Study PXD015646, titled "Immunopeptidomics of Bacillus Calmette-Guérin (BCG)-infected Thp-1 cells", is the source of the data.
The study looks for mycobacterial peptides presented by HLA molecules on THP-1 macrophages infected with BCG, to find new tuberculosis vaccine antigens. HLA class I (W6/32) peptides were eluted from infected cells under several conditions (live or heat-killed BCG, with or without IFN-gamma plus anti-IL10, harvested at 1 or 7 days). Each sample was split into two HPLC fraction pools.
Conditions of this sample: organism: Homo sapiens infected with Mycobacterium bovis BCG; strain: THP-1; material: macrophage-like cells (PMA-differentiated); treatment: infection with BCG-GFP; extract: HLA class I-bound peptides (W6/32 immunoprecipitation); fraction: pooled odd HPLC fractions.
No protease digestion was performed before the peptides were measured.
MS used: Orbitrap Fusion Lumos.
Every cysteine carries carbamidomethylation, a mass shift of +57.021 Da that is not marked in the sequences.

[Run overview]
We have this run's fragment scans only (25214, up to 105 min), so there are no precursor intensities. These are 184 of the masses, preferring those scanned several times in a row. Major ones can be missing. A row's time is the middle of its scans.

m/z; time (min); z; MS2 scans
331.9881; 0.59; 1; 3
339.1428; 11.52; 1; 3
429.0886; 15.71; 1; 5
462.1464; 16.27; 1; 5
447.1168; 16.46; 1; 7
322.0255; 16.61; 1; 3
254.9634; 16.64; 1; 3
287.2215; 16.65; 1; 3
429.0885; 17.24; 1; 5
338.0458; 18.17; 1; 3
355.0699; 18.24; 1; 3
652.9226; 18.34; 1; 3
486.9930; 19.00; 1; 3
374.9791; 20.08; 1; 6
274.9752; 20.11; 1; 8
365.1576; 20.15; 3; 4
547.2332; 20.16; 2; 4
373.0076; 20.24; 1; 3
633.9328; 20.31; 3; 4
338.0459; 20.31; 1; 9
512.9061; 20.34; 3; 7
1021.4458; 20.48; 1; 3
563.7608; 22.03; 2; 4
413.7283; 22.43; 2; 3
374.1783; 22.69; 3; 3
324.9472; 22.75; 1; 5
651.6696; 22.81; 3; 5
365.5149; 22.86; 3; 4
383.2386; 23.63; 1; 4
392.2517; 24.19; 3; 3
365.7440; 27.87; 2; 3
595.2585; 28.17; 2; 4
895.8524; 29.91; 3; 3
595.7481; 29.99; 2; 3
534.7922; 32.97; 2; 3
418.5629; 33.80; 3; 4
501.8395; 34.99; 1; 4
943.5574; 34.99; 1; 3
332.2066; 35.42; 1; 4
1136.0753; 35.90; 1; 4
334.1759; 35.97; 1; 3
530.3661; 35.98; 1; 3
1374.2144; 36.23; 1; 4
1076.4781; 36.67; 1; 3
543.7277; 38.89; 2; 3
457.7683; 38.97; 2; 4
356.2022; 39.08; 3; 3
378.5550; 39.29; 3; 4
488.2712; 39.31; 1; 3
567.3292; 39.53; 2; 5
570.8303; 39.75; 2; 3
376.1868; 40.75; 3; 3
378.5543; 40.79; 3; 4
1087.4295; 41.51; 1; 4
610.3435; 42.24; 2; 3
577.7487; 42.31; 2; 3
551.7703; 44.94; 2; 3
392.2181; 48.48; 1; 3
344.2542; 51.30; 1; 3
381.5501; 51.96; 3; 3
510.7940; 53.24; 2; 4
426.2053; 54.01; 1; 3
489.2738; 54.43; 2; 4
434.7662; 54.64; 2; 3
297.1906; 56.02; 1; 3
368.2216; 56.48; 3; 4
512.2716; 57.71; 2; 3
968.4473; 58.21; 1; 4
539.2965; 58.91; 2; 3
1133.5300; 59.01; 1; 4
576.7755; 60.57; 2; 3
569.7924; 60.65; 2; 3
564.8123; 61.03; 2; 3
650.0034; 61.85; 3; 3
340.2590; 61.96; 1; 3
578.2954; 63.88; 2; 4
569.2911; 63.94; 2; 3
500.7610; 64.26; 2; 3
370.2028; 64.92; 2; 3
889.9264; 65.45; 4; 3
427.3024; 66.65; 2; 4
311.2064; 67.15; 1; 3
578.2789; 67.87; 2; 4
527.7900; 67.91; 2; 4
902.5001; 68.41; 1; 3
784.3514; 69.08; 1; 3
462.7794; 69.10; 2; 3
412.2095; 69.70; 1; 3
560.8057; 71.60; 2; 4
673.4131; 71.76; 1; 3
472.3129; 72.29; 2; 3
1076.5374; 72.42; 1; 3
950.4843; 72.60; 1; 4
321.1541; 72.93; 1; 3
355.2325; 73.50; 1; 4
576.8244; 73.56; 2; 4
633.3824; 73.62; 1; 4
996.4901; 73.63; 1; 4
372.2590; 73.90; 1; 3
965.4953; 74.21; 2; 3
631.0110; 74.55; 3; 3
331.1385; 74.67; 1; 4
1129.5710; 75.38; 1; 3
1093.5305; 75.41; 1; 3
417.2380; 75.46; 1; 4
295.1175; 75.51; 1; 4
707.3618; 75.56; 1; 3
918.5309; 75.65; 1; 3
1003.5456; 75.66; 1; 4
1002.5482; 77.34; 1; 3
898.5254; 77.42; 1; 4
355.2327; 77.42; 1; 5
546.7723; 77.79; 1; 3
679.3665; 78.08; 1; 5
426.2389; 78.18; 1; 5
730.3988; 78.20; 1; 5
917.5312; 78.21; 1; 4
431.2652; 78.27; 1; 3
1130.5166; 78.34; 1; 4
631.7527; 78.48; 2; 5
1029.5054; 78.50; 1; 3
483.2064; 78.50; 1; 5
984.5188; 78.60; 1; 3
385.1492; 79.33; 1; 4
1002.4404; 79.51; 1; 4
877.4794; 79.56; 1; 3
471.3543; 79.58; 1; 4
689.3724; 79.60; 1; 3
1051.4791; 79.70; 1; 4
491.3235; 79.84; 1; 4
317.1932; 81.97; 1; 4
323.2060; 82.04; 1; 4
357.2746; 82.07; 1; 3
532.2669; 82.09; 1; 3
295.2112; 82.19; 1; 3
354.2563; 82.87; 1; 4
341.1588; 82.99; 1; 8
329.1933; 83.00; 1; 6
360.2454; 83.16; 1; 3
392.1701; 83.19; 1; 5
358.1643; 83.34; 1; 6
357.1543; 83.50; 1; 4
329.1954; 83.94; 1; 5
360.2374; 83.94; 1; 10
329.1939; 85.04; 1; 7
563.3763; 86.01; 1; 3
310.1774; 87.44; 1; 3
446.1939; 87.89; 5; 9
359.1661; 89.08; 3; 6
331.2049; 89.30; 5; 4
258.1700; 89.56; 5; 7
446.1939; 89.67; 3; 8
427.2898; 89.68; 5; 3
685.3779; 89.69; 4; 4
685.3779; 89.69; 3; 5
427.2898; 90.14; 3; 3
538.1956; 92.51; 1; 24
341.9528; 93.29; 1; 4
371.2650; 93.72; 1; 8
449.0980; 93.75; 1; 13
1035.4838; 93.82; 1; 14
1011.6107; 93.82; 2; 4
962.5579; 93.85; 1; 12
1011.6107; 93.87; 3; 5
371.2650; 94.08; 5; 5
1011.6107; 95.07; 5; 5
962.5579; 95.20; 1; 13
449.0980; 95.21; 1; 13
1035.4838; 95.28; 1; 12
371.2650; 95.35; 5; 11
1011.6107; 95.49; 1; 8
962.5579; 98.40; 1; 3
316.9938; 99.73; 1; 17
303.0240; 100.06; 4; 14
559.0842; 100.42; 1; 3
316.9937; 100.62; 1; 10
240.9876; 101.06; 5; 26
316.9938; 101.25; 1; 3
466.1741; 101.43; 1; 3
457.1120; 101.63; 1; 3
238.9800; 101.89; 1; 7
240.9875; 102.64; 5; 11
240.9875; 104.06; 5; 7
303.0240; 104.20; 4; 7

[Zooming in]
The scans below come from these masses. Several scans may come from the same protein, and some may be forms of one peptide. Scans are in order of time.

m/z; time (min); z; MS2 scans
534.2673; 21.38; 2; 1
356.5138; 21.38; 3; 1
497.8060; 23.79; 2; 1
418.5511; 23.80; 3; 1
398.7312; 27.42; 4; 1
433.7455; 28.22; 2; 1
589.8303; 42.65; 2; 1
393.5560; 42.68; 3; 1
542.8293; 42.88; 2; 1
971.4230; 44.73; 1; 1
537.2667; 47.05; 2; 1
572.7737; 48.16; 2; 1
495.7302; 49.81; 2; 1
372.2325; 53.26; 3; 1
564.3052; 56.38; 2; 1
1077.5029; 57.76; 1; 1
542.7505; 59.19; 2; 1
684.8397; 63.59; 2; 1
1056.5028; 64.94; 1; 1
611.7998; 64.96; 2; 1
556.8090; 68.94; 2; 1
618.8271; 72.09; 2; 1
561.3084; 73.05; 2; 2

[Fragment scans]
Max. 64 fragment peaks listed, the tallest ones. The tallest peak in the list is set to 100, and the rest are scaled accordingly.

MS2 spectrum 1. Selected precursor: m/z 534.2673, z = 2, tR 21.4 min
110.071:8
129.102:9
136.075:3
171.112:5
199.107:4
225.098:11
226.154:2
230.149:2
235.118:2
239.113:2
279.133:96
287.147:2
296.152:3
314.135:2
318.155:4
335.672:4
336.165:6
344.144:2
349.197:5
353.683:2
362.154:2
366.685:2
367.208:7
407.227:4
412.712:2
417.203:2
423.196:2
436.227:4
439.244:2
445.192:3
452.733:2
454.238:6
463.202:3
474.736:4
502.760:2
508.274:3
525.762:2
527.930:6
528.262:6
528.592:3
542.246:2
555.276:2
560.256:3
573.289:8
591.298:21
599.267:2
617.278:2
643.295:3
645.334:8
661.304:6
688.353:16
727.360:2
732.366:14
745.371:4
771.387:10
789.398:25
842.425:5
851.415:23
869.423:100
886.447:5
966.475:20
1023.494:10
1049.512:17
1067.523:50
Candidate sequences:
- TPHSHTKPY (firm)
Marked peaks:
110.071:8 immonium H
129.102:9 ?
136.075:3 immonium Y
171.112:5 a2
199.107:4 b2
225.098:11 internal-HS
226.154:2 internal-KP
230.149:2 internal-TK
235.118:2 internal-PH
239.113:2 internal-HT
279.133:96 y2
287.147:2 ?
296.152:3 ?
314.135:2 ?
318.155:4 b3-H2O
335.672:4 ?
336.165:6 b3
344.144:2 internal-HSH-H2O
349.197:5 internal-HTK-H2O
353.683:2 ?
362.154:2 internal-HSH
366.685:2 y6++
367.208:7 internal-HTK
407.227:4 y3
412.712:2 ?
417.203:2 ?
423.196:2 b4
436.227:4 ?
439.244:2 ?
445.192:3 ?
452.733:2 ?
454.238:6 internal-SHTK
463.202:3 internal-HSHT
474.736:4 y8-H2O++
502.760:2 ?
508.274:3 y4
525.762:2 ?
527.930:6 ?
528.262:6 ?
528.592:3 ?
542.246:2 b5-H2O
555.276:2 ?
560.256:3 b5
573.289:8 ?
591.298:21 ?
599.267:2 ?
617.278:2 ?
643.295:3 b6-H2O
645.334:8 y5
661.304:6 b6
688.353:16 internal-PHSHTK
727.360:2 ?
732.366:14 y6
745.371:4 ?
771.387:10 b7-H2O
789.398:25 b7
842.425:5 ?
851.415:23 y7-H2O
869.423:100 y7
886.447:5 b8
966.475:20 y8
1023.494:10 ?
1049.512:17 ?
1067.523:50 p

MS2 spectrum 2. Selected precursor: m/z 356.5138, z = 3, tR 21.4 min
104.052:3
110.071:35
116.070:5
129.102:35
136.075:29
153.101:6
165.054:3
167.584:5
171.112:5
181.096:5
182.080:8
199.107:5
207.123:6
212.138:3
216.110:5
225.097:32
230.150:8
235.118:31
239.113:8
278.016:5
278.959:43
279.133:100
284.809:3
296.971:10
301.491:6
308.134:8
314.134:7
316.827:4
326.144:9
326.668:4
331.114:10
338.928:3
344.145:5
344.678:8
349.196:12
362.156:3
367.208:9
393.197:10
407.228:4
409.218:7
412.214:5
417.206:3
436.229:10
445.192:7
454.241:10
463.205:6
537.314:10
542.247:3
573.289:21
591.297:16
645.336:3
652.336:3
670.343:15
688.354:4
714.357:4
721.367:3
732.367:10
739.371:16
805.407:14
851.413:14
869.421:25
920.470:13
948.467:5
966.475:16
The same neutral mass as scan 1, in a different charge state and at about the same time. Shared peaks include scan 1's b2, y2, y3, y5, y6, y7 and y8.
Candidate sequences:
- TPHSHTKPY (firm)
Marked peaks:
104.052:3 ?
110.071:35 immonium H
116.070:5 ?
129.102:35 ?
136.075:29 immonium Y
153.101:6 ?
165.054:3 ?
167.584:5 ?
171.112:5 a2
181.096:5 b2-H2O
182.080:8 y1
199.107:5 b2
207.123:6 ?
212.138:3 ?
216.110:5 ?
225.097:32 ?
230.150:8 ?
235.118:31 ?
239.113:8 ?
278.016:5 ?
278.959:43 ?
279.133:100 y2
284.809:3 ?
296.971:10 ?
301.491:6 ?
308.134:8 internal-SHT-H2O
314.134:7 ?
316.827:4 ?
326.144:9 internal-SHT
326.668:4 ?
331.114:10 ?
338.928:3 ?
344.145:5 internal-HSH-H2O
344.678:8 ?
349.196:12 internal-HTK-H2O
362.156:3 internal-HSH
367.208:9 internal-HTK
393.197:10 ?
407.228:4 y3
409.218:7 ?
412.214:5 ?
417.206:3 ?
436.229:10 ?
445.192:7 ?
454.241:10 internal-SHTK
463.205:6 internal-HSHT
537.314:10 ?
542.247:3 b5-H2O
573.289:21 ?
591.297:16 ?
645.336:3 y5
652.336:3 ?
670.343:15 ?
688.354:4 internal-PHSHTK
714.357:4 y6-H2O
721.367:3 ?
732.367:10 y6
739.371:16 ?
805.407:14 ?
851.413:14 y7-H2O
869.421:25 y7
920.470:13 ?
948.467:5 y8-H2O
966.475:16 y8
Probably mixed in: MAKSDKARY (3+, m/z 357.19): 409.218 -> y3, 537.314 -> y4, 652.336 -> y5, 739.371 -> y6

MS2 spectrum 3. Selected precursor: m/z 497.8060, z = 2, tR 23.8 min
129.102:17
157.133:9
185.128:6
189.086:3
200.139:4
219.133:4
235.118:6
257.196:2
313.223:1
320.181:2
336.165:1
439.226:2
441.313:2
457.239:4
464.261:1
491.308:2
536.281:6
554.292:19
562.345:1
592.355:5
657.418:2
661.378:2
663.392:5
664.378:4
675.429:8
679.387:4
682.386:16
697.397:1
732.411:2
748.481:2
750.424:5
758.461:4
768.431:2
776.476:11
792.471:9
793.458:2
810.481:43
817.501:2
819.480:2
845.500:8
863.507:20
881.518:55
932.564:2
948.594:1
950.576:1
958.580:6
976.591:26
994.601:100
Candidate sequences:
- LAKKPHTSL (firm)
Marked peaks:
129.102:17 ?
157.133:9 a2
185.128:6 b2
189.086:3 internal-TS
200.139:4 internal-AK
219.133:4 y2
235.118:6 internal-PH
257.196:2 internal-KK
313.223:1 b3
320.181:2 y3
336.165:1 internal-PHT
439.226:2 y4-H2O
441.313:2 b4
457.239:4 y4
464.261:1 internal-KPHT
491.308:2 internal-KKPH
536.281:6 y5-H2O
554.292:19 y5
562.345:1 ?
592.355:5 ?
657.418:2 b6-H2O
661.378:2 ?
663.392:5 ?
664.378:4 y6-H2O
675.429:8 b6
679.387:4 ?
682.386:16 y6
697.397:1 ?
732.411:2 ?
748.481:2 a7
750.424:5 ?
758.461:4 b7-H2O
768.431:2 ?
776.476:11 b7
792.471:9 y7-H2O
793.458:2 y7-NH3
810.481:43 y7
817.501:2 ?
819.480:2 ?
845.500:8 b8-H2O
863.507:20 b8
881.518:55 y8
932.564:2 ?
948.594:1 ?
950.576:1 ?
958.580:6 ?
976.591:26 ?
994.601:100 p

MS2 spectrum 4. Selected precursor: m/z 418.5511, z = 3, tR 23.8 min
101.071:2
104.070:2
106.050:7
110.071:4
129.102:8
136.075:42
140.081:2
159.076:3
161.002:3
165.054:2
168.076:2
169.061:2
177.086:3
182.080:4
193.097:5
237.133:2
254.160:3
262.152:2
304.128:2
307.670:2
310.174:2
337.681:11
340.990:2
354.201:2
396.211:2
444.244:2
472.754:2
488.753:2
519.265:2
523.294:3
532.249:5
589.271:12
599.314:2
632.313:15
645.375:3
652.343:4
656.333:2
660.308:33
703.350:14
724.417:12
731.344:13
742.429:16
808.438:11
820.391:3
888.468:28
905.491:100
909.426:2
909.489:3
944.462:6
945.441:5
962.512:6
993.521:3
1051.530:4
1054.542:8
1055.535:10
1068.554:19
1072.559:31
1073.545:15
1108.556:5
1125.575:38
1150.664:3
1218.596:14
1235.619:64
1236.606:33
Candidate sequences:
- QGYPREGRKY (firm)
Marked peaks:
101.071:2 a1
104.070:2 ?
106.050:7 ?
110.071:4 ?
129.102:8 ?
136.075:42 immonium Y
140.081:2 ?
159.076:3 ?
161.002:3 ?
165.054:2 ?
168.076:2 b2-H2O
169.061:2 b2-NH3
177.086:3 ?
182.080:4 y1
193.097:5 ?
237.133:2 ?
254.160:3 internal-PR
262.152:2 y4++
304.128:2 ?
307.670:2 ?
310.174:2 y2
337.681:11 ?
340.990:2 ?
354.201:2 ?
396.211:2 y6-NH3++
444.244:2 y7-H2O++
472.754:2 ?
488.753:2 ?
519.265:2 ?
523.294:3 y4
532.249:5 ?
589.271:12 ?
599.314:2 ?
632.313:15 ?
645.375:3 ?
652.343:4 y5
656.333:2 ?
660.308:33 ?
703.350:14 a6
724.417:12 internal-PREGRK
731.344:13 b6
742.429:16 ?
808.438:11 y6
820.391:3 ?
888.468:28 y7-NH3
905.491:100 y7
909.426:2 ?
909.489:3 ?
944.462:6 b8
945.441:5 ?
962.512:6 ?
993.521:3 ?
1051.530:4 y8-NH3
1054.542:8 b9-H2O
1055.535:10 b9-NH3
1068.554:19 y8
1072.559:31 b9
1073.545:15 ?
1108.556:5 y9-NH3
1125.575:38 y9
1150.664:3 ?
1218.596:14 ?
1235.619:64 ?
1236.606:33 ?

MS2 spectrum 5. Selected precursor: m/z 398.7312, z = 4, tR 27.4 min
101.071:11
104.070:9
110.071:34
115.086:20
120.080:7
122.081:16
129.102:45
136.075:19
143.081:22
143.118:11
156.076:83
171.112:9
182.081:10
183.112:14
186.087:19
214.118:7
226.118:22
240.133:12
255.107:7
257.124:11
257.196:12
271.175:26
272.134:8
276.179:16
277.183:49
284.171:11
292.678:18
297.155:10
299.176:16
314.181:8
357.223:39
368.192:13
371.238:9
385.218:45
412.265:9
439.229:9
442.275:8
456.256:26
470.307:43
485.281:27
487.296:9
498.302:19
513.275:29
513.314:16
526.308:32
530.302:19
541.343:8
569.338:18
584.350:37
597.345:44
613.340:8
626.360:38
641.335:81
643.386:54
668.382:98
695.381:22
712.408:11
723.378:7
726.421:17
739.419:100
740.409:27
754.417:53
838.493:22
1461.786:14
Candidate sequences:
- LDRIAGQVAAANKKH (firm)
Marked peaks:
101.071:11 immonium Q
104.070:9 ?
110.071:34 immonium H
115.086:20 internal-AA-CO
120.080:7 ?
122.081:16 ?
129.102:45 ?
136.075:19 ?
143.081:22 internal-AA
143.118:11 internal-VA-CO
156.076:83 y1
171.112:9 internal-VA
182.081:10 ?
183.112:14 ?
186.087:19 internal-GQ
214.118:7 internal-AAA
226.118:22 ?
240.133:12 ?
255.107:7 ?
257.124:11 internal-AGQ
257.196:12 internal-KK
271.175:26 ?
272.134:8 internal-DR
276.179:16 ?
277.183:49 ?
284.171:11 y2
292.678:18 ?
297.155:10 ?
299.176:16 y5++
314.181:8 internal-ANK
357.223:39 a3
368.192:13 b3-NH3
371.238:9 internal-NKK
385.218:45 b3
412.265:9 y3
439.229:9 ?
442.275:8 internal-ANKK
456.256:26 internal-DRIA
470.307:43 a4
485.281:27 ?
487.296:9 ?
498.302:19 b4
513.275:29 ?
513.314:16 ?
526.308:32 y4
530.302:19 ?
541.343:8 a5
569.338:18 b5
584.350:37 ?
597.345:44 y5
613.340:8 ?
626.360:38 b6
641.335:81 ?
643.386:54 ?
668.382:98 y6
695.381:22 ?
712.408:11 ?
723.378:7 ?
726.421:17 a7
739.419:100 y7
740.409:27 ?
754.417:53 b7
838.493:22 y8
1461.786:14 y14-NH3

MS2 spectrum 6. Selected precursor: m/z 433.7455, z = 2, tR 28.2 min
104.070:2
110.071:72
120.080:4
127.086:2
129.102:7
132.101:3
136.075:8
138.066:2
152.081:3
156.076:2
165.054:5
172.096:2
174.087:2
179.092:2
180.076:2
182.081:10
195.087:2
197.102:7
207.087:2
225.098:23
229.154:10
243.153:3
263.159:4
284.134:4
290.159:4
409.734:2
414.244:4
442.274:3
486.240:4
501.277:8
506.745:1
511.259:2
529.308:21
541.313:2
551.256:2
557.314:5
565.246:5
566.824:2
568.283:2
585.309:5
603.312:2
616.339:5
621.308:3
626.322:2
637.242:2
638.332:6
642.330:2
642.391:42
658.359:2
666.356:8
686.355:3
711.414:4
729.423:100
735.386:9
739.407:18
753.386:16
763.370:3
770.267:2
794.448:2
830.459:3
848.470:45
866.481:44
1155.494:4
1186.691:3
Candidate sequences:
- HSLSGRPL (firm)
Marked peaks:
104.070:2 ?
110.071:72 immonium H
120.080:4 ?
127.086:2 ?
129.102:7 ?
132.101:3 y1
136.075:8 ?
138.066:2 ?
152.081:3 ?
156.076:2 ?
165.054:5 ?
172.096:2 ?
174.087:2 ?
179.092:2 ?
180.076:2 ?
182.081:10 ?
195.087:2 ?
197.102:7 a2
207.087:2 b2-H2O
225.098:23 b2
229.154:10 y2
243.153:3 ?
263.159:4 ?
284.134:4 ?
290.159:4 ?
409.734:2 ?
414.244:4 internal-LSGR
442.274:3 y4
486.240:4 ?
501.277:8 ?
506.745:1 ?
511.259:2 ?
529.308:21 y5
541.313:2 ?
551.256:2 ?
557.314:5 ?
565.246:5 ?
566.824:2 ?
568.283:2 ?
585.309:5 ?
603.312:2 ?
616.339:5 ?
621.308:3 b6-NH3
626.322:2 ?
637.242:2 ?
638.332:6 b6
642.330:2 ?
642.391:42 y6
658.359:2 ?
666.356:8 ?
686.355:3 ?
711.414:4 y7-H2O
729.423:100 y7
735.386:9 b7
739.407:18 ?
753.386:16 ?
763.370:3 ?
770.267:2 ?
794.448:2 ?
830.459:3 ?
848.470:45 ?
866.481:44 p
1155.494:4 ?
1186.691:3 ?

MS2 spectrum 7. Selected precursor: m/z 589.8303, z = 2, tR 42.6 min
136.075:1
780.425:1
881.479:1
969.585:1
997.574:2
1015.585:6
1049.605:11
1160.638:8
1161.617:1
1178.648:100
Candidate sequences:
- EIRIERTVY (good)
Marked peaks:
136.075:1 immonium Y
780.425:1 y6
881.479:1 b7-NH3
969.585:1 a8
997.574:2 b8
1015.585:6 ?
1049.605:11 y8
1160.638:8 ?
1161.617:1 ?
1178.648:100 p

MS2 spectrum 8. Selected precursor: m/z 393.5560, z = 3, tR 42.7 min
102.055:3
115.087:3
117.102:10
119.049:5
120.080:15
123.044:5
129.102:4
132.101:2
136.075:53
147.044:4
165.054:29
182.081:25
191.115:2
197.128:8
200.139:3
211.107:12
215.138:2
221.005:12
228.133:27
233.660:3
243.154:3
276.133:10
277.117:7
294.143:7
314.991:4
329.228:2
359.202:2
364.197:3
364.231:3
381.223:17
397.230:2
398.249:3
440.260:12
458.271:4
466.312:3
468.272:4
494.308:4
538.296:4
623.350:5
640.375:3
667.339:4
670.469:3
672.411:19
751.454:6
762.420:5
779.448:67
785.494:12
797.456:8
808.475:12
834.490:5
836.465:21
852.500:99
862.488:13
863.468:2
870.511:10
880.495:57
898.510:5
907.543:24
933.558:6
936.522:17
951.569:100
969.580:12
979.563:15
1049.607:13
Candidate sequences:
- EIRIERTVY (firm)
Marked peaks:
102.055:3 a1
115.087:3 ?
117.102:10 ?
119.049:5 ?
120.080:15 ?
123.044:5 ?
129.102:4 ?
132.101:2 ?
136.075:53 immonium Y
147.044:4 ?
165.054:29 ?
182.081:25 y1
191.115:2 b3-H2O++
197.128:8 ?
200.139:3 ?
211.107:12 ?
215.138:2 a2
221.005:12 ?
228.133:27 ?
233.660:3 ?
243.154:3 ?
276.133:10 ?
277.117:7 ?
294.143:7 ?
314.991:4 ?
329.228:2 ?
359.202:2 ?
364.197:3 ?
364.231:3 ?
381.223:17 b3-H2O
397.230:2 ?
398.249:3 ?
440.260:12 ?
458.271:4 ?
466.312:3 ?
468.272:4 ?
494.308:4 b4-H2O
538.296:4 y4
623.350:5 b5-H2O
640.375:3 ?
667.339:4 y5
670.469:3 ?
672.411:19 ?
751.454:6 ?
762.420:5 ?
779.448:67 b6-H2O
785.494:12 ?
797.456:8 b6
808.475:12 ?
834.490:5 ?
836.465:21 ?
852.500:99 ?
862.488:13 ?
863.468:2 ?
870.511:10 a7
880.495:57 b7-H2O
898.510:5 b7
907.543:24 ?
933.558:6 ?
936.522:17 y7
951.569:100 ?
969.580:12 ?
979.563:15 b8-H2O
1049.607:13 y8

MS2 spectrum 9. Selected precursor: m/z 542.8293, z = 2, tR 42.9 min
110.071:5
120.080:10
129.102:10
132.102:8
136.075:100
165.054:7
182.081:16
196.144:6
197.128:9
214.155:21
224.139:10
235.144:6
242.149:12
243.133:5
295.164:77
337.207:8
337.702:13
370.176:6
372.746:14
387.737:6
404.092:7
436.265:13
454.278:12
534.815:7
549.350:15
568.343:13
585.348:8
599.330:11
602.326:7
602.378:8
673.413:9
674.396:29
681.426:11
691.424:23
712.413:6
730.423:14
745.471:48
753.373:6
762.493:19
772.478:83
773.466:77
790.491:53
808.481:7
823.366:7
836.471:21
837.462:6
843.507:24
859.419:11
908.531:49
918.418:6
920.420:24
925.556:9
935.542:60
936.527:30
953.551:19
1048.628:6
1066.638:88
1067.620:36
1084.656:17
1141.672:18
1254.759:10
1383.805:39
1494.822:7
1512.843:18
Candidate sequences:
- QLIKHAVYL (firm)
Marked peaks:
110.071:5 immonium H
120.080:10 ?
129.102:10 ?
132.102:8 y1
136.075:100 immonium Y
165.054:7 ?
182.081:16 ?
196.144:6 ?
197.128:9 ?
214.155:21 a2
224.139:10 b2-H2O
235.144:6 ?
242.149:12 b2
243.133:5 ?
295.164:77 y2
337.207:8 b6-H2O++
337.702:13 b6-NH3++
370.176:6 ?
372.746:14 ?
387.737:6 ?
404.092:7 ?
436.265:13 internal-KHAV
454.278:12 ?
534.815:7 ?
549.350:15 ?
568.343:13 ?
585.348:8 ?
599.330:11 ?
602.326:7 y5
602.378:8 b5-H2O
673.413:9 b6-H2O
674.396:29 b6-NH3
681.426:11 ?
691.424:23 b6
712.413:6 ?
730.423:14 y6
745.471:48 ?
753.373:6 ?
762.493:19 a7
772.478:83 b7-H2O
773.466:77 b7-NH3
790.491:53 b7
808.481:7 ?
823.366:7 ?
836.471:21 ?
837.462:6 ?
843.507:24 y7
859.419:11 ?
908.531:49 ?
918.418:6 ?
920.420:24 ?
925.556:9 a8
935.542:60 b8-H2O
936.527:30 b8-NH3
953.551:19 b8
1048.628:6 ?
1066.638:88 ?
1067.620:36 ?
1084.656:17 ?
1141.672:18 ?
1254.759:10 ?
1383.805:39 ?
1494.822:7 ?
1512.843:18 ?

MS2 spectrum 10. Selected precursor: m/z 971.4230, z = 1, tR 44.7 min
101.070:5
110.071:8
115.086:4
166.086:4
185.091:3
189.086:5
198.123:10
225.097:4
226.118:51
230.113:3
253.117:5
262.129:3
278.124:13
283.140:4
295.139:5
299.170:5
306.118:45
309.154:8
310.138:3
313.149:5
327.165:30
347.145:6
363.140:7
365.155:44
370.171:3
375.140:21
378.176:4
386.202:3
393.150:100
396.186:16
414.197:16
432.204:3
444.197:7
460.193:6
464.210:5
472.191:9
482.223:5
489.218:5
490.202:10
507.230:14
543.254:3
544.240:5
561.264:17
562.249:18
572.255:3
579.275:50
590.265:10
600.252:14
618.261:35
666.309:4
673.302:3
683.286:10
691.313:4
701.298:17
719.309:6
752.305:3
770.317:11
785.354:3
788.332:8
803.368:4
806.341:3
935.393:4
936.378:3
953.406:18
Candidate sequences:
- (pyro)-QGHSPQTSF (firm)
Marked peaks:
101.070:5 immonium Q
110.071:8 immonium H
115.086:4 ?
166.086:4 y1
185.091:3 internal-SP
189.086:5 internal-TS
198.123:10 internal-PQ-CO
225.097:4 internal-HS
226.118:51 internal-PQ
230.113:3 internal-QT
253.117:5 y2
262.129:3 ?
278.124:13 a3
283.140:4 ?
295.139:5 internal-SPQ-H2O
299.170:5 ?
306.118:45 b3
309.154:8 internal-PQT-H2O
310.138:3 ?
313.149:5 internal-SPQ
327.165:30 internal-PQT
347.145:6 ?
363.140:7 ?
365.155:44 a4
370.171:3 ?
375.140:21 b4-H2O
378.176:4 ?
386.202:3 ?
393.150:100 b4
396.186:16 ?
414.197:16 internal-SPQT
432.204:3 ?
444.197:7 ?
460.193:6 ?
464.210:5 y4-H2O
472.191:9 b5-H2O
482.223:5 y4
489.218:5 ?
490.202:10 b5
507.230:14 ?
543.254:3 ?
544.240:5 ?
561.264:17 y5-H2O
562.249:18 y5-NH3
572.255:3 ?
579.275:50 y5
590.265:10 a6
600.252:14 b6-H2O
618.261:35 b6
666.309:4 y6
673.302:3 ?
683.286:10 ?
691.313:4 a7
701.298:17 b7-H2O
719.309:6 b7
752.305:3 ?
770.317:11 ?
785.354:3 y7-H2O
788.332:8 b8-H2O
803.368:4 y7
806.341:3 b8
935.393:4 ?
936.378:3 ?
953.406:18 p-H2O

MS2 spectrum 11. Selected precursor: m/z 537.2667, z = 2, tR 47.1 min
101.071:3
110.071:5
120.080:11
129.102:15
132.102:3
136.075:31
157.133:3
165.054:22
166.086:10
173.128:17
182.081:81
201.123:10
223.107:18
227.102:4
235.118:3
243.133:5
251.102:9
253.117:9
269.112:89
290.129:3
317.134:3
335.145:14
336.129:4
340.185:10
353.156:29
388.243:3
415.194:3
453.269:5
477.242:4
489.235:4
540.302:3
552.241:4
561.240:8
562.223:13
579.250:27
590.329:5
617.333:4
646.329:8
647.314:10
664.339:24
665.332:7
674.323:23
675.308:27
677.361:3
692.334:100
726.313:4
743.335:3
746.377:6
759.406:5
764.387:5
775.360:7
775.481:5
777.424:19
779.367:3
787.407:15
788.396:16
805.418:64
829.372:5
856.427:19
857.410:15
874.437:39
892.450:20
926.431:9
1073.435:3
Candidate sequences:
- QSHPEIISY (firm)
Marked peaks:
101.071:3 a1
110.071:5 immonium H
120.080:11 ?
129.102:15 ?
132.102:3 ?
136.075:31 immonium Y
157.133:3 ?
165.054:22 ?
166.086:10 ?
173.128:17 internal-IS-CO
182.081:81 y1
201.123:10 internal-IS
223.107:18 ?
227.102:4 internal-PE
235.118:3 internal-HP
243.133:5 internal-EI
251.102:9 y2-H2O
253.117:9 ?
269.112:89 y2
290.129:3 b5++
317.134:3 ?
335.145:14 b3-H2O
336.129:4 b3-NH3
340.185:10 internal-PEI
353.156:29 b3
388.243:3 ?
415.194:3 ?
453.269:5 internal-PEII
477.242:4 internal-HPEI
489.235:4 ?
540.302:3 internal-PEIIS
552.241:4 ?
561.240:8 b5-H2O
562.223:13 b5-NH3
579.250:27 b5
590.329:5 ?
617.333:4 ?
646.329:8 ?
647.314:10 ?
664.339:24 a6
665.332:7 ?
674.323:23 b6-H2O
675.308:27 b6-NH3
677.361:3 ?
692.334:100 b6
726.313:4 ?
743.335:3 ?
746.377:6 ?
759.406:5 ?
764.387:5 ?
775.360:7 ?
775.481:5 ?
777.424:19 a7
779.367:3 ?
787.407:15 b7-H2O
788.396:16 b7-NH3
805.418:64 b7
829.372:5 ?
856.427:19 ?
857.410:15 ?
874.437:39 b8-H2O
892.450:20 b8
926.431:9 ?
1073.435:3 ?

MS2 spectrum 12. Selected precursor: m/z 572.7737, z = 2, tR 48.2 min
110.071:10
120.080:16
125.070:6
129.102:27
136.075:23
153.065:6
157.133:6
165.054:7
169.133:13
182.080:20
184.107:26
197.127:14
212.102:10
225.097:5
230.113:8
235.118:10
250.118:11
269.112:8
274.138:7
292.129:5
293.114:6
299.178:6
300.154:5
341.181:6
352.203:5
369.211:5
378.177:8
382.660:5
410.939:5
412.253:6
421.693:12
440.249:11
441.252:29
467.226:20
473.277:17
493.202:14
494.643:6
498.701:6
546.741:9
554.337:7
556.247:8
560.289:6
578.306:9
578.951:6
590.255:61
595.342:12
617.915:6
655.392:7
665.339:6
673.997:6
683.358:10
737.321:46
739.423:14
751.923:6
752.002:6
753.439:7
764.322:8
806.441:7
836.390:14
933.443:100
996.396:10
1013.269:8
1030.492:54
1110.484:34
Candidate sequences:
- NPPVFPHSSY (firm)
Marked peaks:
110.071:10 immonium H
120.080:16 immonium F
125.070:6 ?
129.102:27 ?
136.075:23 immonium Y
153.065:6 ?
157.133:6 ?
165.054:7 ?
169.133:13 internal-PV-CO
182.080:20 y1
184.107:26 a2
197.127:14 internal-PV
212.102:10 b2
225.097:5 internal-HS
230.113:8 ?
235.118:10 internal-PH
250.118:11 ?
269.112:8 y2
274.138:7 ?
292.129:5 b3-NH3
293.114:6 ?
299.178:6 ?
300.154:5 ?
341.181:6 ?
352.203:5 ?
369.211:5 ?
378.177:8 ?
382.660:5 ?
410.939:5 ?
412.253:6 ?
421.693:12 ?
440.249:11 ?
441.252:29 ?
467.226:20 y8++
473.277:17 ?
493.202:14 y4
494.643:6 ?
498.701:6 ?
546.741:9 ?
554.337:7 ?
556.247:8 ?
560.289:6 ?
578.306:9 internal-PVFPH
578.951:6 ?
590.255:61 y5
595.342:12 ?
617.915:6 ?
655.392:7 ?
665.339:6 internal-PVFPHS
673.997:6 ?
683.358:10 ?
737.321:46 y6
739.423:14 ?
751.923:6 ?
752.002:6 ?
753.439:7 ?
764.322:8 ?
806.441:7 ?
836.390:14 y7
933.443:100 y8
996.396:10 ?
1013.269:8 ?
1030.492:54 y9
1110.484:34 ?

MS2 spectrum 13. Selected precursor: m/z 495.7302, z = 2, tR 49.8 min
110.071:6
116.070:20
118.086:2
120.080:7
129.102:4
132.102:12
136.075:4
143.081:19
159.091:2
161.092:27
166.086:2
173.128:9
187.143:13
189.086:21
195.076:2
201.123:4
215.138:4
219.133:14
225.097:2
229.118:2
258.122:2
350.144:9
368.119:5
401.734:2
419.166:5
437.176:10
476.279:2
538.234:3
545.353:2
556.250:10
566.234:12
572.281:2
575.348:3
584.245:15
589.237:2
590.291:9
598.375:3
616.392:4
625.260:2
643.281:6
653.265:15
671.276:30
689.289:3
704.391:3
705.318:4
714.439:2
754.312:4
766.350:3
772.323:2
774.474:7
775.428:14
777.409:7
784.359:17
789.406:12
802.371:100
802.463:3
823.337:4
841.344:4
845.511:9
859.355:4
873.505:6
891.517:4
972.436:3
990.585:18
Candidate sequences:
- STPDHSFSL (firm)
Marked peaks:
110.071:6 immonium H
116.070:20 ?
118.086:2 ?
120.080:7 immonium F
129.102:4 ?
132.102:12 y1
136.075:4 ?
143.081:19 ?
159.091:2 ?
161.092:27 a2
166.086:2 ?
173.128:9 ?
187.143:13 ?
189.086:21 b2
195.076:2 ?
201.123:4 y2-H2O
215.138:4 ?
219.133:14 y2
225.097:2 internal-HS
229.118:2 ?
258.122:2 ?
350.144:9 internal-PDH
368.119:5 ?
401.734:2 ?
419.166:5 ?
437.176:10 internal-PDHS
476.279:2 ?
538.234:3 ?
545.353:2 ?
556.250:10 ?
566.234:12 ?
572.281:2 y5-H2O
575.348:3 ?
584.245:15 internal-PDHSF
589.237:2 ?
590.291:9 y5
598.375:3 ?
616.392:4 ?
625.260:2 b6
643.281:6 ?
653.265:15 ?
671.276:30 internal-PDHSFS
689.289:3 ?
704.391:3 ?
705.318:4 y6
714.439:2 ?
754.312:4 b7-H2O
766.350:3 ?
772.323:2 b7
774.474:7 ?
775.428:14 ?
777.409:7 ?
784.359:17 y7-H2O
789.406:12 ?
802.371:100 y7
802.463:3 ?
823.337:4 ?
841.344:4 b8-H2O
845.511:9 ?
859.355:4 b8
873.505:6 ?
891.517:4 ?
972.436:3 ?
990.585:18 ?

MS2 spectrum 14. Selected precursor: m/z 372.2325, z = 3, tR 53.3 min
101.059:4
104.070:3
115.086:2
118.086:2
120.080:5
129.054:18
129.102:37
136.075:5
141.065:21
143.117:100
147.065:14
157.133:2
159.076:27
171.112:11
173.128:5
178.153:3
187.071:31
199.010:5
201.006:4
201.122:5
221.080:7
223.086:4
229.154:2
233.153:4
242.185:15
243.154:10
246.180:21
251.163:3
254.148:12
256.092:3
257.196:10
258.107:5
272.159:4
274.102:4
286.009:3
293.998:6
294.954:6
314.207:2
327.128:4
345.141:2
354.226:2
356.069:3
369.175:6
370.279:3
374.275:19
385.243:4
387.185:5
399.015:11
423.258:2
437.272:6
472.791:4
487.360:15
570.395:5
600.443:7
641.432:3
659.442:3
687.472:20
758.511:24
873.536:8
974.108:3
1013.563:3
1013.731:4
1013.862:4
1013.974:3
Candidate sequences:
- GLADASLLKKV (firm)
Marked peaks:
101.059:4 ?
104.070:3 ?
115.086:2 ?
118.086:2 y1
120.080:5 ?
129.054:18 ?
129.102:37 ?
136.075:5 ?
141.065:21 internal-AS-H2O
143.117:100 a2
147.065:14 ?
157.133:2 ?
159.076:27 internal-AS
171.112:11 b2
173.128:5 internal-SL-CO
178.153:3 ?
187.071:31 internal-AD
199.010:5 ?
201.006:4 ?
201.122:5 internal-SL
221.080:7 ?
223.086:4 ?
229.154:2 y2-NH3
233.153:4 ?
242.185:15 internal-LK
243.154:10 ?
246.180:21 y2
251.163:3 ?
254.148:12 internal-ASL-H2O
256.092:3 internal-DAS-H2O
257.196:10 internal-KK
258.107:5 internal-ADA
272.159:4 internal-ASL
274.102:4 internal-DAS
286.009:3 ?
293.998:6 ?
294.954:6 ?
314.207:2 internal-SLL
327.128:4 ?
345.141:2 internal-ADAS
354.226:2 ?
356.069:3 ?
369.175:6 ?
370.279:3 internal-LKK
374.275:19 y3
385.243:4 internal-ASLL
387.185:5 internal-DASL
399.015:11 ?
423.258:2 ?
437.272:6 y8++
472.791:4 y9++
487.360:15 y4
570.395:5 ?
600.443:7 y5
641.432:3 ?
659.442:3 ?
687.472:20 y6
758.511:24 y7
873.536:8 y8
974.108:3 ?
1013.563:3 ?
1013.731:4 ?
1013.862:4 ?
1013.974:3 ?

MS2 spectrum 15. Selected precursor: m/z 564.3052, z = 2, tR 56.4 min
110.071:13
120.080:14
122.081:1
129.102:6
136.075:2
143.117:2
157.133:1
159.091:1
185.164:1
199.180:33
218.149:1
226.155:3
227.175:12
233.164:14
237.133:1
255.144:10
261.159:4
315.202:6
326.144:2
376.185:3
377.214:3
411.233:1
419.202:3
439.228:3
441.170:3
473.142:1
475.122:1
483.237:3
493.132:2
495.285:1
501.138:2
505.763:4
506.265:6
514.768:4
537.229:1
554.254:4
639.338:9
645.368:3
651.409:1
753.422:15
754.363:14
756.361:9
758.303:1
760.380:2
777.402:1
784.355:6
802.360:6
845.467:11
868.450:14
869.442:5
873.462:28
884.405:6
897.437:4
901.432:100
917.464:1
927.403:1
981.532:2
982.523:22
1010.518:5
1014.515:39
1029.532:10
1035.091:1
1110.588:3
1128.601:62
Candidate sequences:
- LLFDRPMHV (firm)
Marked peaks:
110.071:13 immonium H
120.080:14 immonium F
122.081:1 ?
129.102:6 ?
136.075:2 ?
143.117:2 ?
157.133:1 ?
159.091:1 ?
185.164:1 ?
199.180:33 a2
218.149:1 ?
226.155:3 ?
227.175:12 b2
233.164:14 ?
237.133:1 y2-H2O
255.144:10 y2
261.159:4 ?
315.202:6 ?
326.144:2 ?
376.185:3 ?
377.214:3 ?
411.233:1 ?
419.202:3 internal-FDR
439.228:3 ?
441.170:3 ?
473.142:1 ?
475.122:1 ?
483.237:3 y4
493.132:2 ?
495.285:1 ?
501.138:2 ?
505.763:4 b8++
506.265:6 ?
514.768:4 ?
537.229:1 ?
554.254:4 ?
639.338:9 y5
645.368:3 b5
651.409:1 ?
753.422:15 ?
754.363:14 y6
756.361:9 ?
758.303:1 ?
760.380:2 ?
777.402:1 ?
784.355:6 ?
802.360:6 ?
845.467:11 a7
868.450:14 ?
869.442:5 ?
873.462:28 b7
884.405:6 y7-NH3
897.437:4 ?
901.432:100 y7
917.464:1 ?
927.403:1 ?
981.532:2 ?
982.523:22 a8
1010.518:5 b8
1014.515:39 y8
1029.532:10 ?
1035.091:1 ?
1110.588:3 ?
1128.601:62 ?
Probably mixed in: FLDPNNIPKA (2+, m/z 564.81): 218.149 -> y2, 261.159 -> b2, 315.202 -> y3, 376.185 -> b3, 753.422 -> y7, 868.450 -> y8, 981.532 -> y9

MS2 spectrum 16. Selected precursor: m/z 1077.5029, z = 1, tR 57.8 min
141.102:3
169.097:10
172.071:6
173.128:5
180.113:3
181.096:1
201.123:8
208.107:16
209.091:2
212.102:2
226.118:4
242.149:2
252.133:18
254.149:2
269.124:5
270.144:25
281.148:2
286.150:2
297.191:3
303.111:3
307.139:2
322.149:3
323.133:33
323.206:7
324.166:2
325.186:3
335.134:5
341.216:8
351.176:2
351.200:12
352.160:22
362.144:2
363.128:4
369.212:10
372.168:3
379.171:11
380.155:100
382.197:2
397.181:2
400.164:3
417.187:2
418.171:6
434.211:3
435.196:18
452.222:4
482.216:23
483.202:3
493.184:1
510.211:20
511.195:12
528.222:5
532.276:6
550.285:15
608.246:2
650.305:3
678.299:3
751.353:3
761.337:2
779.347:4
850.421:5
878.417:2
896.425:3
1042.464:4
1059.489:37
Candidate sequences:
- QPNGMPATVY (firm)
Marked peaks:
141.102:3 ?
169.097:10 ?
172.071:6 ?
173.128:5 ?
180.113:3 ?
181.096:1 ?
201.123:8 ?
208.107:16 ?
209.091:2 ?
212.102:2 ?
226.118:4 b2
242.149:2 ?
252.133:18 internal-PAT-H2O
254.149:2 ?
269.124:5 internal-PNG
270.144:25 internal-PAT
281.148:2 y2
286.150:2 ?
297.191:3 ?
303.111:3 internal-NGM
307.139:2 ?
322.149:3 ?
323.133:33 ?
323.206:7 ?
324.166:2 ?
325.186:3 ?
335.134:5 ?
341.216:8 ?
351.176:2 ?
351.200:12 ?
352.160:22 ?
362.144:2 ?
363.128:4 ?
369.212:10 internal-PATV
372.168:3 ?
379.171:11 ?
380.155:100 ?
382.197:2 y3
397.181:2 b4
400.164:3 internal-PNGM
417.187:2 ?
418.171:6 ?
434.211:3 ?
435.196:18 ?
452.222:4 ?
482.216:23 ?
483.202:3 ?
493.184:1 ?
510.211:20 b5-H2O
511.195:12 b5-NH3
528.222:5 b5
532.276:6 y5-H2O
550.285:15 y5
608.246:2 b6-NH3
650.305:3 ?
678.299:3 b7-H2O
751.353:3 ?
761.337:2 ?
779.347:4 b8-H2O
850.421:5 ?
878.417:2 b9-H2O
896.425:3 b9
1042.464:4 ?
1059.489:37 p-H2O

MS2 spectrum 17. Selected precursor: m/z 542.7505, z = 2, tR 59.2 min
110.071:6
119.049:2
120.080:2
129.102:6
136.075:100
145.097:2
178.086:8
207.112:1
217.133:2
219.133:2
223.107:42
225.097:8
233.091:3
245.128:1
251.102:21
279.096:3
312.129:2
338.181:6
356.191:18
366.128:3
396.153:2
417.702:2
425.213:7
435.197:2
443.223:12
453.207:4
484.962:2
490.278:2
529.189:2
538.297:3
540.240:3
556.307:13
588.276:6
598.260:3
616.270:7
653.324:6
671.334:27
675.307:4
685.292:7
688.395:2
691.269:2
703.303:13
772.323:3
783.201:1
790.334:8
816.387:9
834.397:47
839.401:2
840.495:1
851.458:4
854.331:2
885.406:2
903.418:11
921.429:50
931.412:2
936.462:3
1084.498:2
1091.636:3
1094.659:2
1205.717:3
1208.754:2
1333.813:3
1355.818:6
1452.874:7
Candidate sequences:
- YSYDLSHSL (firm)
Marked peaks:
110.071:6 immonium H
119.049:2 ?
120.080:2 ?
129.102:6 ?
136.075:100 immonium Y
145.097:2 ?
178.086:8 ?
207.112:1 ?
217.133:2 ?
219.133:2 y2
223.107:42 a2
225.097:8 internal-SH
233.091:3 b2-H2O
245.128:1 ?
251.102:21 b2
279.096:3 internal-YD
312.129:2 internal-SHS
338.181:6 y3-H2O
356.191:18 y3
366.128:3 internal-SYD
396.153:2 b3-H2O
417.702:2 y7++
425.213:7 y4-H2O
435.197:2 ?
443.223:12 y4
453.207:4 internal-DLSH
484.962:2 ?
490.278:2 ?
529.189:2 b4
538.297:3 y5-H2O
540.240:3 ?
556.307:13 y5
588.276:6 ?
598.260:3 ?
616.270:7 ?
653.324:6 y6-H2O
671.334:27 y6
675.307:4 ?
685.292:7 ?
688.395:2 ?
691.269:2 ?
703.303:13 ?
772.323:3 ?
783.201:1 ?
790.334:8 ?
816.387:9 y7-H2O
834.397:47 y7
839.401:2 ?
840.495:1 ?
851.458:4 ?
854.331:2 ?
885.406:2 ?
903.418:11 y8-H2O
921.429:50 y8
931.412:2 ?
936.462:3 ?
1084.498:2 p
1091.636:3 ?
1094.659:2 ?
1205.717:3 ?
1208.754:2 ?
1333.813:3 ?
1355.818:6 ?
1452.874:7 ?

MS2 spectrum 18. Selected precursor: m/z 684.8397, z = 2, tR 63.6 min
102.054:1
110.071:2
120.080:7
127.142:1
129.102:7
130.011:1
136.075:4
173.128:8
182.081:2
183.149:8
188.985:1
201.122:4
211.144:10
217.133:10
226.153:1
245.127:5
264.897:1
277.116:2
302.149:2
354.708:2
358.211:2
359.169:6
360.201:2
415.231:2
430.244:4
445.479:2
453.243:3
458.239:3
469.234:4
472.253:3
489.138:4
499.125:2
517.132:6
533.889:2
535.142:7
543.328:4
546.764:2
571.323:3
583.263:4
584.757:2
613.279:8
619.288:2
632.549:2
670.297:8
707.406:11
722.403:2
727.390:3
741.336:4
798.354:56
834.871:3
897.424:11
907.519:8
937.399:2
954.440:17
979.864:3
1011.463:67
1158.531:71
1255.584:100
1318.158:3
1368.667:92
Candidate sequences:
- LPFGGVGASGMGRY (firm)
Marked peaks:
102.054:1 ?
110.071:2 ?
120.080:7 immonium F
127.142:1 ?
129.102:7 ?
130.011:1 ?
136.075:4 immonium Y
173.128:8 ?
182.081:2 y1
183.149:8 a2
188.985:1 ?
201.122:4 ?
211.144:10 b2
217.133:10 internal-PF-CO
226.153:1 ?
245.127:5 internal-PF
264.897:1 ?
277.116:2 ?
302.149:2 internal-PFG
354.708:2 ?
358.211:2 b3
359.169:6 internal-PFGG
360.201:2 ?
415.231:2 b4
430.244:4 ?
445.479:2 ?
453.243:3 ?
458.239:3 internal-PFGGV
469.234:4 ?
472.253:3 b5
489.138:4 ?
499.125:2 ?
517.132:6 ?
533.889:2 ?
535.142:7 ?
543.328:4 a6
546.764:2 ?
571.323:3 b6
583.263:4 y5
584.757:2 ?
613.279:8 ?
619.288:2 y13-H2O++
632.549:2 ?
670.297:8 y6
707.406:11 ?
722.403:2 ?
727.390:3 ?
741.336:4 y7
798.354:56 y8
834.871:3 ?
897.424:11 y9
907.519:8 ?
937.399:2 ?
954.440:17 y10
979.864:3 ?
1011.463:67 y11
1158.531:71 y12
1255.584:100 y13
1318.158:3 ?
1368.667:92 p

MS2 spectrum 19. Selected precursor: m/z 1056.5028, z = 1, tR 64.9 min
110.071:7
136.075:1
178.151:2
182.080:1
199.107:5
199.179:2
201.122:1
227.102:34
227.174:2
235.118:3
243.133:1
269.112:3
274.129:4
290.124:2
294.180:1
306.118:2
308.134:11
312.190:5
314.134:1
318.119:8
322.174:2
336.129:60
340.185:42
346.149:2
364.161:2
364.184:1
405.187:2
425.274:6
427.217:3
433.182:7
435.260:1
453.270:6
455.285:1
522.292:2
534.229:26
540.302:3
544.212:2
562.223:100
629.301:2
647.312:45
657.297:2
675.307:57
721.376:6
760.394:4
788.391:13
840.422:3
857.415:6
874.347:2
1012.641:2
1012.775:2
Against scan 11, the neutral mass is about 17.02 Da lighter. Recurring here: scan 11's y1 and y2. Shifted by that mass: scan 11's b3 to 336.129, b5 to 562.223, b6 to 675.307, b7 to 788.391.
Candidate sequences:
- (pyro)-QSHPEIISY (firm)
Marked peaks:
110.071:7 immonium H
136.075:1 immonium Y
178.151:2 ?
182.080:1 y1
199.107:5 internal-PE-CO
199.179:2 internal-II-CO
201.122:1 internal-IS
227.102:34 internal-PE
227.174:2 internal-II
235.118:3 internal-HP
243.133:1 internal-EI
269.112:3 y2
274.129:4 ?
290.124:2 ?
294.180:1 ?
306.118:2 ?
308.134:11 a3
312.190:5 ?
314.134:1 ?
318.119:8 ?
322.174:2 internal-PEI-H2O
336.129:60 b3
340.185:42 internal-PEI
346.149:2 internal-HPE-H2O
364.161:2 internal-HPE
364.184:1 y3-H2O
405.187:2 a4
425.274:6 ?
427.217:3 ?
433.182:7 b4
435.260:1 ?
453.270:6 internal-PEII
455.285:1 ?
522.292:2 ?
534.229:26 a5
540.302:3 internal-PEIIS
544.212:2 b5-H2O
562.223:100 b5
629.301:2 ?
647.312:45 a6
657.297:2 b6-H2O
675.307:57 b6
721.376:6 y6
760.394:4 a7
788.391:13 b7
840.422:3 y7-H2O
857.415:6 b8-H2O
874.347:2 ?
1012.641:2 ?
1012.775:2 ?

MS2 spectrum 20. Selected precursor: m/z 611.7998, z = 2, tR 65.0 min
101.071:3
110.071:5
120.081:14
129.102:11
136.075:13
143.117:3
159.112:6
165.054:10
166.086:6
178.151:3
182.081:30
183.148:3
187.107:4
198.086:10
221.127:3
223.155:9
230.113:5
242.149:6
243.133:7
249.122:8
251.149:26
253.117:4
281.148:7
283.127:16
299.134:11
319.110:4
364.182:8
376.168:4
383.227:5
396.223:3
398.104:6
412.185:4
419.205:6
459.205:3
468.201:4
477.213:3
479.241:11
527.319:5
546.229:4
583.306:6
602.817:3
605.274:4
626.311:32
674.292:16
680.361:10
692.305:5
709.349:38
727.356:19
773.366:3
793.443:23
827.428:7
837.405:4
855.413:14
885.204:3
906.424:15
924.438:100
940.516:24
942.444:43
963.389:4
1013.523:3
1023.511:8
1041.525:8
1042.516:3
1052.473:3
Candidate sequences:
- HIPMFTQSVY (firm)
Marked peaks:
101.071:3 immonium Q
110.071:5 immonium H
120.081:14 immonium F
129.102:11 ?
136.075:13 immonium Y
143.117:3 ?
159.112:6 internal-SV-CO
165.054:10 ?
166.086:6 ?
178.151:3 ?
182.081:30 y1
183.148:3 ?
187.107:4 internal-SV
198.086:10 ?
221.127:3 internal-FT-CO
223.155:9 a2
230.113:5 internal-TQ
242.149:6 ?
243.133:7 ?
249.122:8 internal-FT
251.149:26 b2
253.117:4 ?
281.148:7 y2
283.127:16 ?
299.134:11 ?
319.110:4 ?
364.182:8 b6++
376.168:4 internal-PMF
383.227:5 ?
396.223:3 ?
398.104:6 ?
412.185:4 ?
419.205:6 b7-H2O++
459.205:3 ?
468.201:4 ?
477.213:3 internal-PMFT
479.241:11 b4
527.319:5 ?
546.229:4 ?
583.306:6 ?
602.817:3 ?
605.274:4 internal-PMFTQ
626.311:32 b5
674.292:16 ?
680.361:10 ?
692.305:5 internal-PMFTQS
709.349:38 b6-H2O
727.356:19 b6
773.366:3 ?
793.443:23 ?
827.428:7 ?
837.405:4 b7-H2O
855.413:14 b7
885.204:3 ?
906.424:15 ?
924.438:100 b8-H2O
940.516:24 ?
942.444:43 b8
963.389:4 ?
1013.523:3 ?
1023.511:8 b9-H2O
1041.525:8 ?
1042.516:3 ?
1052.473:3 ?

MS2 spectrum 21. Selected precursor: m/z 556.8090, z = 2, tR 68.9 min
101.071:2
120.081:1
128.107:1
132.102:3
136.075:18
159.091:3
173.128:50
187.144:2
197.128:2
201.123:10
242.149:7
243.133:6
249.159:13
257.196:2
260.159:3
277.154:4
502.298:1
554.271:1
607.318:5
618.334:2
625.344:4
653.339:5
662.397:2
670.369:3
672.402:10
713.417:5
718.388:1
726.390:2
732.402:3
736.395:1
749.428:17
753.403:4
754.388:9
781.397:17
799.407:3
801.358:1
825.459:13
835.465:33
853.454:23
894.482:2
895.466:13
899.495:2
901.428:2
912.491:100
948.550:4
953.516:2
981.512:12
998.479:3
Candidate sequences:
- SIYSRFVQL (firm)
Marked peaks:
101.071:2 immonium Q
120.081:1 immonium F
128.107:1 ?
132.102:3 y1
136.075:18 immonium Y
159.091:3 ?
173.128:50 a2
187.144:2 ?
197.128:2 ?
201.123:10 b2
242.149:7 y2-H2O
243.133:6 y2-NH3
249.159:13 ?
257.196:2 ?
260.159:3 y2
277.154:4 ?
502.298:1 ?
554.271:1 internal-YSRF
607.318:5 b5
618.334:2 ?
625.344:4 ?
653.339:5 ?
662.397:2 y5
670.369:3 ?
672.402:10 ?
713.417:5 ?
718.388:1 ?
726.390:2 a6
732.402:3 y6-NH3
736.395:1 ?
749.428:17 y6
753.403:4 ?
754.388:9 b6
781.397:17 ?
799.407:3 ?
801.358:1 ?
825.459:13 a7
835.465:33 ?
853.454:23 b7
894.482:2 y7-H2O
895.466:13 y7-NH3
899.495:2 ?
901.428:2 ?
912.491:100 y7
948.550:4 ?
953.516:2 a8
981.512:12 b8
998.479:3 ?
Probably mixed in: YLYGIRVEV (2+, m/z 556.31): 277.154 -> b2, 502.298 -> y4, 672.402 -> y6, 835.465 -> y7, 948.550 -> y8

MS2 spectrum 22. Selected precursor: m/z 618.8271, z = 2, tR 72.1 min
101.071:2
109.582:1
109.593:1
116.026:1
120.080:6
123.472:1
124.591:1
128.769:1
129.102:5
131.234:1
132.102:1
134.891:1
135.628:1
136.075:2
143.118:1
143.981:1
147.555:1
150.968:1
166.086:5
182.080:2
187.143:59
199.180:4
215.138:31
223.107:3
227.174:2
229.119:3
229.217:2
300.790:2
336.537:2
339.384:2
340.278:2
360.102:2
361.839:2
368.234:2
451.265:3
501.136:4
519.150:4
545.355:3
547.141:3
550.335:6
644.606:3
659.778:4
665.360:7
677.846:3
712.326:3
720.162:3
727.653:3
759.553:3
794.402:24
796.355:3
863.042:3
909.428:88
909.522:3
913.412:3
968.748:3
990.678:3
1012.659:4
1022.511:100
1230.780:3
Candidate sequences:
- TLIDEDVYRL (firm)
Marked peaks:
101.071:2 ?
109.582:1 ?
109.593:1 ?
116.026:1 ?
120.080:6 ?
123.472:1 ?
124.591:1 ?
128.769:1 ?
129.102:5 ?
131.234:1 ?
132.102:1 y1
134.891:1 ?
135.628:1 ?
136.075:2 immonium Y
143.118:1 ?
143.981:1 ?
147.555:1 ?
150.968:1 ?
166.086:5 ?
182.080:2 ?
187.143:59 a2
199.180:4 internal-LI-CO
215.138:31 b2
223.107:3 ?
227.174:2 internal-LI
229.119:3 internal-ID
229.217:2 ?
300.790:2 ?
336.537:2 ?
339.384:2 ?
340.278:2 ?
360.102:2 internal-DED
361.839:2 ?
368.234:2 ?
451.265:3 y3
501.136:4 ?
519.150:4 ?
545.355:3 ?
547.141:3 ?
550.335:6 y4
644.606:3 ?
659.778:4 ?
665.360:7 y5
677.846:3 ?
712.326:3 ?
720.162:3 ?
727.653:3 ?
759.553:3 ?
794.402:24 y6
796.355:3 ?
863.042:3 ?
909.428:88 y7
909.522:3 ?
913.412:3 ?
968.748:3 ?
990.678:3 ?
1012.659:4 ?
1022.511:100 y8
1230.780:3 ?

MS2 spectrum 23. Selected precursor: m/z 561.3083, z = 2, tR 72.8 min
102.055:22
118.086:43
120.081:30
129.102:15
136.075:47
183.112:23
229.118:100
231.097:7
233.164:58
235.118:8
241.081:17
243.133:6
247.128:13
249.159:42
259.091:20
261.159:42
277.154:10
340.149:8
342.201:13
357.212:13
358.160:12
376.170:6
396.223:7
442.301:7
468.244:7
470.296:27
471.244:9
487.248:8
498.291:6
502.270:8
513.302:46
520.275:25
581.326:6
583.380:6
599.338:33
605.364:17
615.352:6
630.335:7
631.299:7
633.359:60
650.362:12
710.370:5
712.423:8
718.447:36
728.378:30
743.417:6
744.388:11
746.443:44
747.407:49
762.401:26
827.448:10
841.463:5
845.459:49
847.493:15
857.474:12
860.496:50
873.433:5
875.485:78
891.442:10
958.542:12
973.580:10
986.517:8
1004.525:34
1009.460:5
Candidate sequences:
- YLKDLIEEV (firm)
Marked peaks:
102.055:22 immonium E
118.086:43 y1
120.081:30 ?
129.102:15 ?
136.075:47 immonium Y
183.112:23 ?
229.118:100 y2-H2O
231.097:7 internal-EE-CO
233.164:58 ?
235.118:8 ?
241.081:17 internal-EE-H2O
243.133:6 internal-IE
247.128:13 y2
249.159:42 a2
259.091:20 internal-EE
261.159:42 ?
277.154:10 b2
340.149:8 ?
342.201:13 internal-DLI
357.212:13 internal-LKD
358.160:12 y3-H2O
376.170:6 y3
396.223:7 ?
442.301:7 ?
468.244:7 ?
470.296:27 internal-LKDL
471.244:9 y4-H2O
487.248:8 ?
498.291:6 ?
502.270:8 b4-H2O
513.302:46 ?
520.275:25 b4
581.326:6 ?
583.380:6 ?
599.338:33 ?
605.364:17 a5
615.352:6 b5-H2O
630.335:7 ?
631.299:7 ?
633.359:60 b5
650.362:12 ?
710.370:5 ?
712.423:8 ?
718.447:36 a6
728.378:30 ?
743.417:6 ?
744.388:11 ?
746.443:44 b6
747.407:49 ?
762.401:26 ?
827.448:10 y7-H2O
841.463:5 ?
845.459:49 y7
847.493:15 a7
857.474:12 b7-H2O
860.496:50 ?
873.433:5 ?
875.485:78 b7
891.442:10 ?
958.542:12 y8
973.580:10 ?
986.517:8 b8-H2O
1004.525:34 b8
1009.460:5 ?

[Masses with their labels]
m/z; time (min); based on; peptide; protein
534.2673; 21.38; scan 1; TPHSHTKPY; RPL18
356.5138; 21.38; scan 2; TPHSHTKPY; RPL18
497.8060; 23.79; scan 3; LAKKPHTSL; PICALM
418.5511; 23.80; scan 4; QGYPREGRKY; XRN2
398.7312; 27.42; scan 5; LDRIAGQVAAANKKH; RPS19
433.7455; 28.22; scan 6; HSLSGRPL; HNRNPM
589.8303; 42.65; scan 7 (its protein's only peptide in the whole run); EIRIERTVY; ATG2B (rests on one peptide)
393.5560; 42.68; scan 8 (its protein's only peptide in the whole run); EIRIERTVY; ATG2B (rests on one peptide)
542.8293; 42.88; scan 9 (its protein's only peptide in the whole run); QLIKHAVYL; APPBP2 (rests on one peptide)
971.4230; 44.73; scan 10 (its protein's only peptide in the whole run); (pyro)-QGHSPQTSF; FRMD4B (rests on one peptide)
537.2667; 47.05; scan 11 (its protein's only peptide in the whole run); QSHPEIISY; LETMD1 (rests on one peptide)
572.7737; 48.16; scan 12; NPPVFPHSSY; PCDHGA11
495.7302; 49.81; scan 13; STPDHSFSL; ATF4
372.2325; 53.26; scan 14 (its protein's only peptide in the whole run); GLADASLLKKV; ATXN10 (rests on one peptide)
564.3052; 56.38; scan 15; LLFDRPMHV; HNRNPM
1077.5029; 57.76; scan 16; QPNGMPATVY; FAM168B
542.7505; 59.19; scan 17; YSYDLSHSL; FIG4
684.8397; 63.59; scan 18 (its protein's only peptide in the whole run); LPFGGVGASGMGRY; ALDH3B1 (rests on one peptide)
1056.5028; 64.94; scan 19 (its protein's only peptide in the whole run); (pyro)-QSHPEIISY; LETMD1 (rests on one peptide)
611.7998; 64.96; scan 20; HIPMFTQSVY; PCDHGA11
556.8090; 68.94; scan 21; SIYSRFVQL; FIG4
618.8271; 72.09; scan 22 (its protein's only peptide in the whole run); TLIDEDVYRL; FIBP (rests on one peptide)
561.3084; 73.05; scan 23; YLKDLIEEV; ATF4

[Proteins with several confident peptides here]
- Scans 6 and 15: 2 peptides of Heterogeneous nuclear ribonucleoprotein M (HNRNPM, P52272, Homo sapiens). These scans cover residues 135-142 and 268-276 of its 730 residues.
- Scans 12 and 20: 2 peptides of Protocadherin gamma-A11 (PCDHGA11, Q9Y5H2, Homo sapiens). These scans cover residues 239-248 and 449-458 of its 935 residues.
- Scans 13 and 23: 2 peptides of Cyclic AMP-dependent transcription factor ATF-4 (ATF4, P18848, Homo sapiens). These scans cover residues 172-180 and 333-341 of its 351 residues.
- Scans 17 and 21: 2 peptides of Polyphosphoinositide phosphatase (FIG4, Q92562, Homo sapiens). These scans cover residues 167-175 and 816-824 of its 907 residues.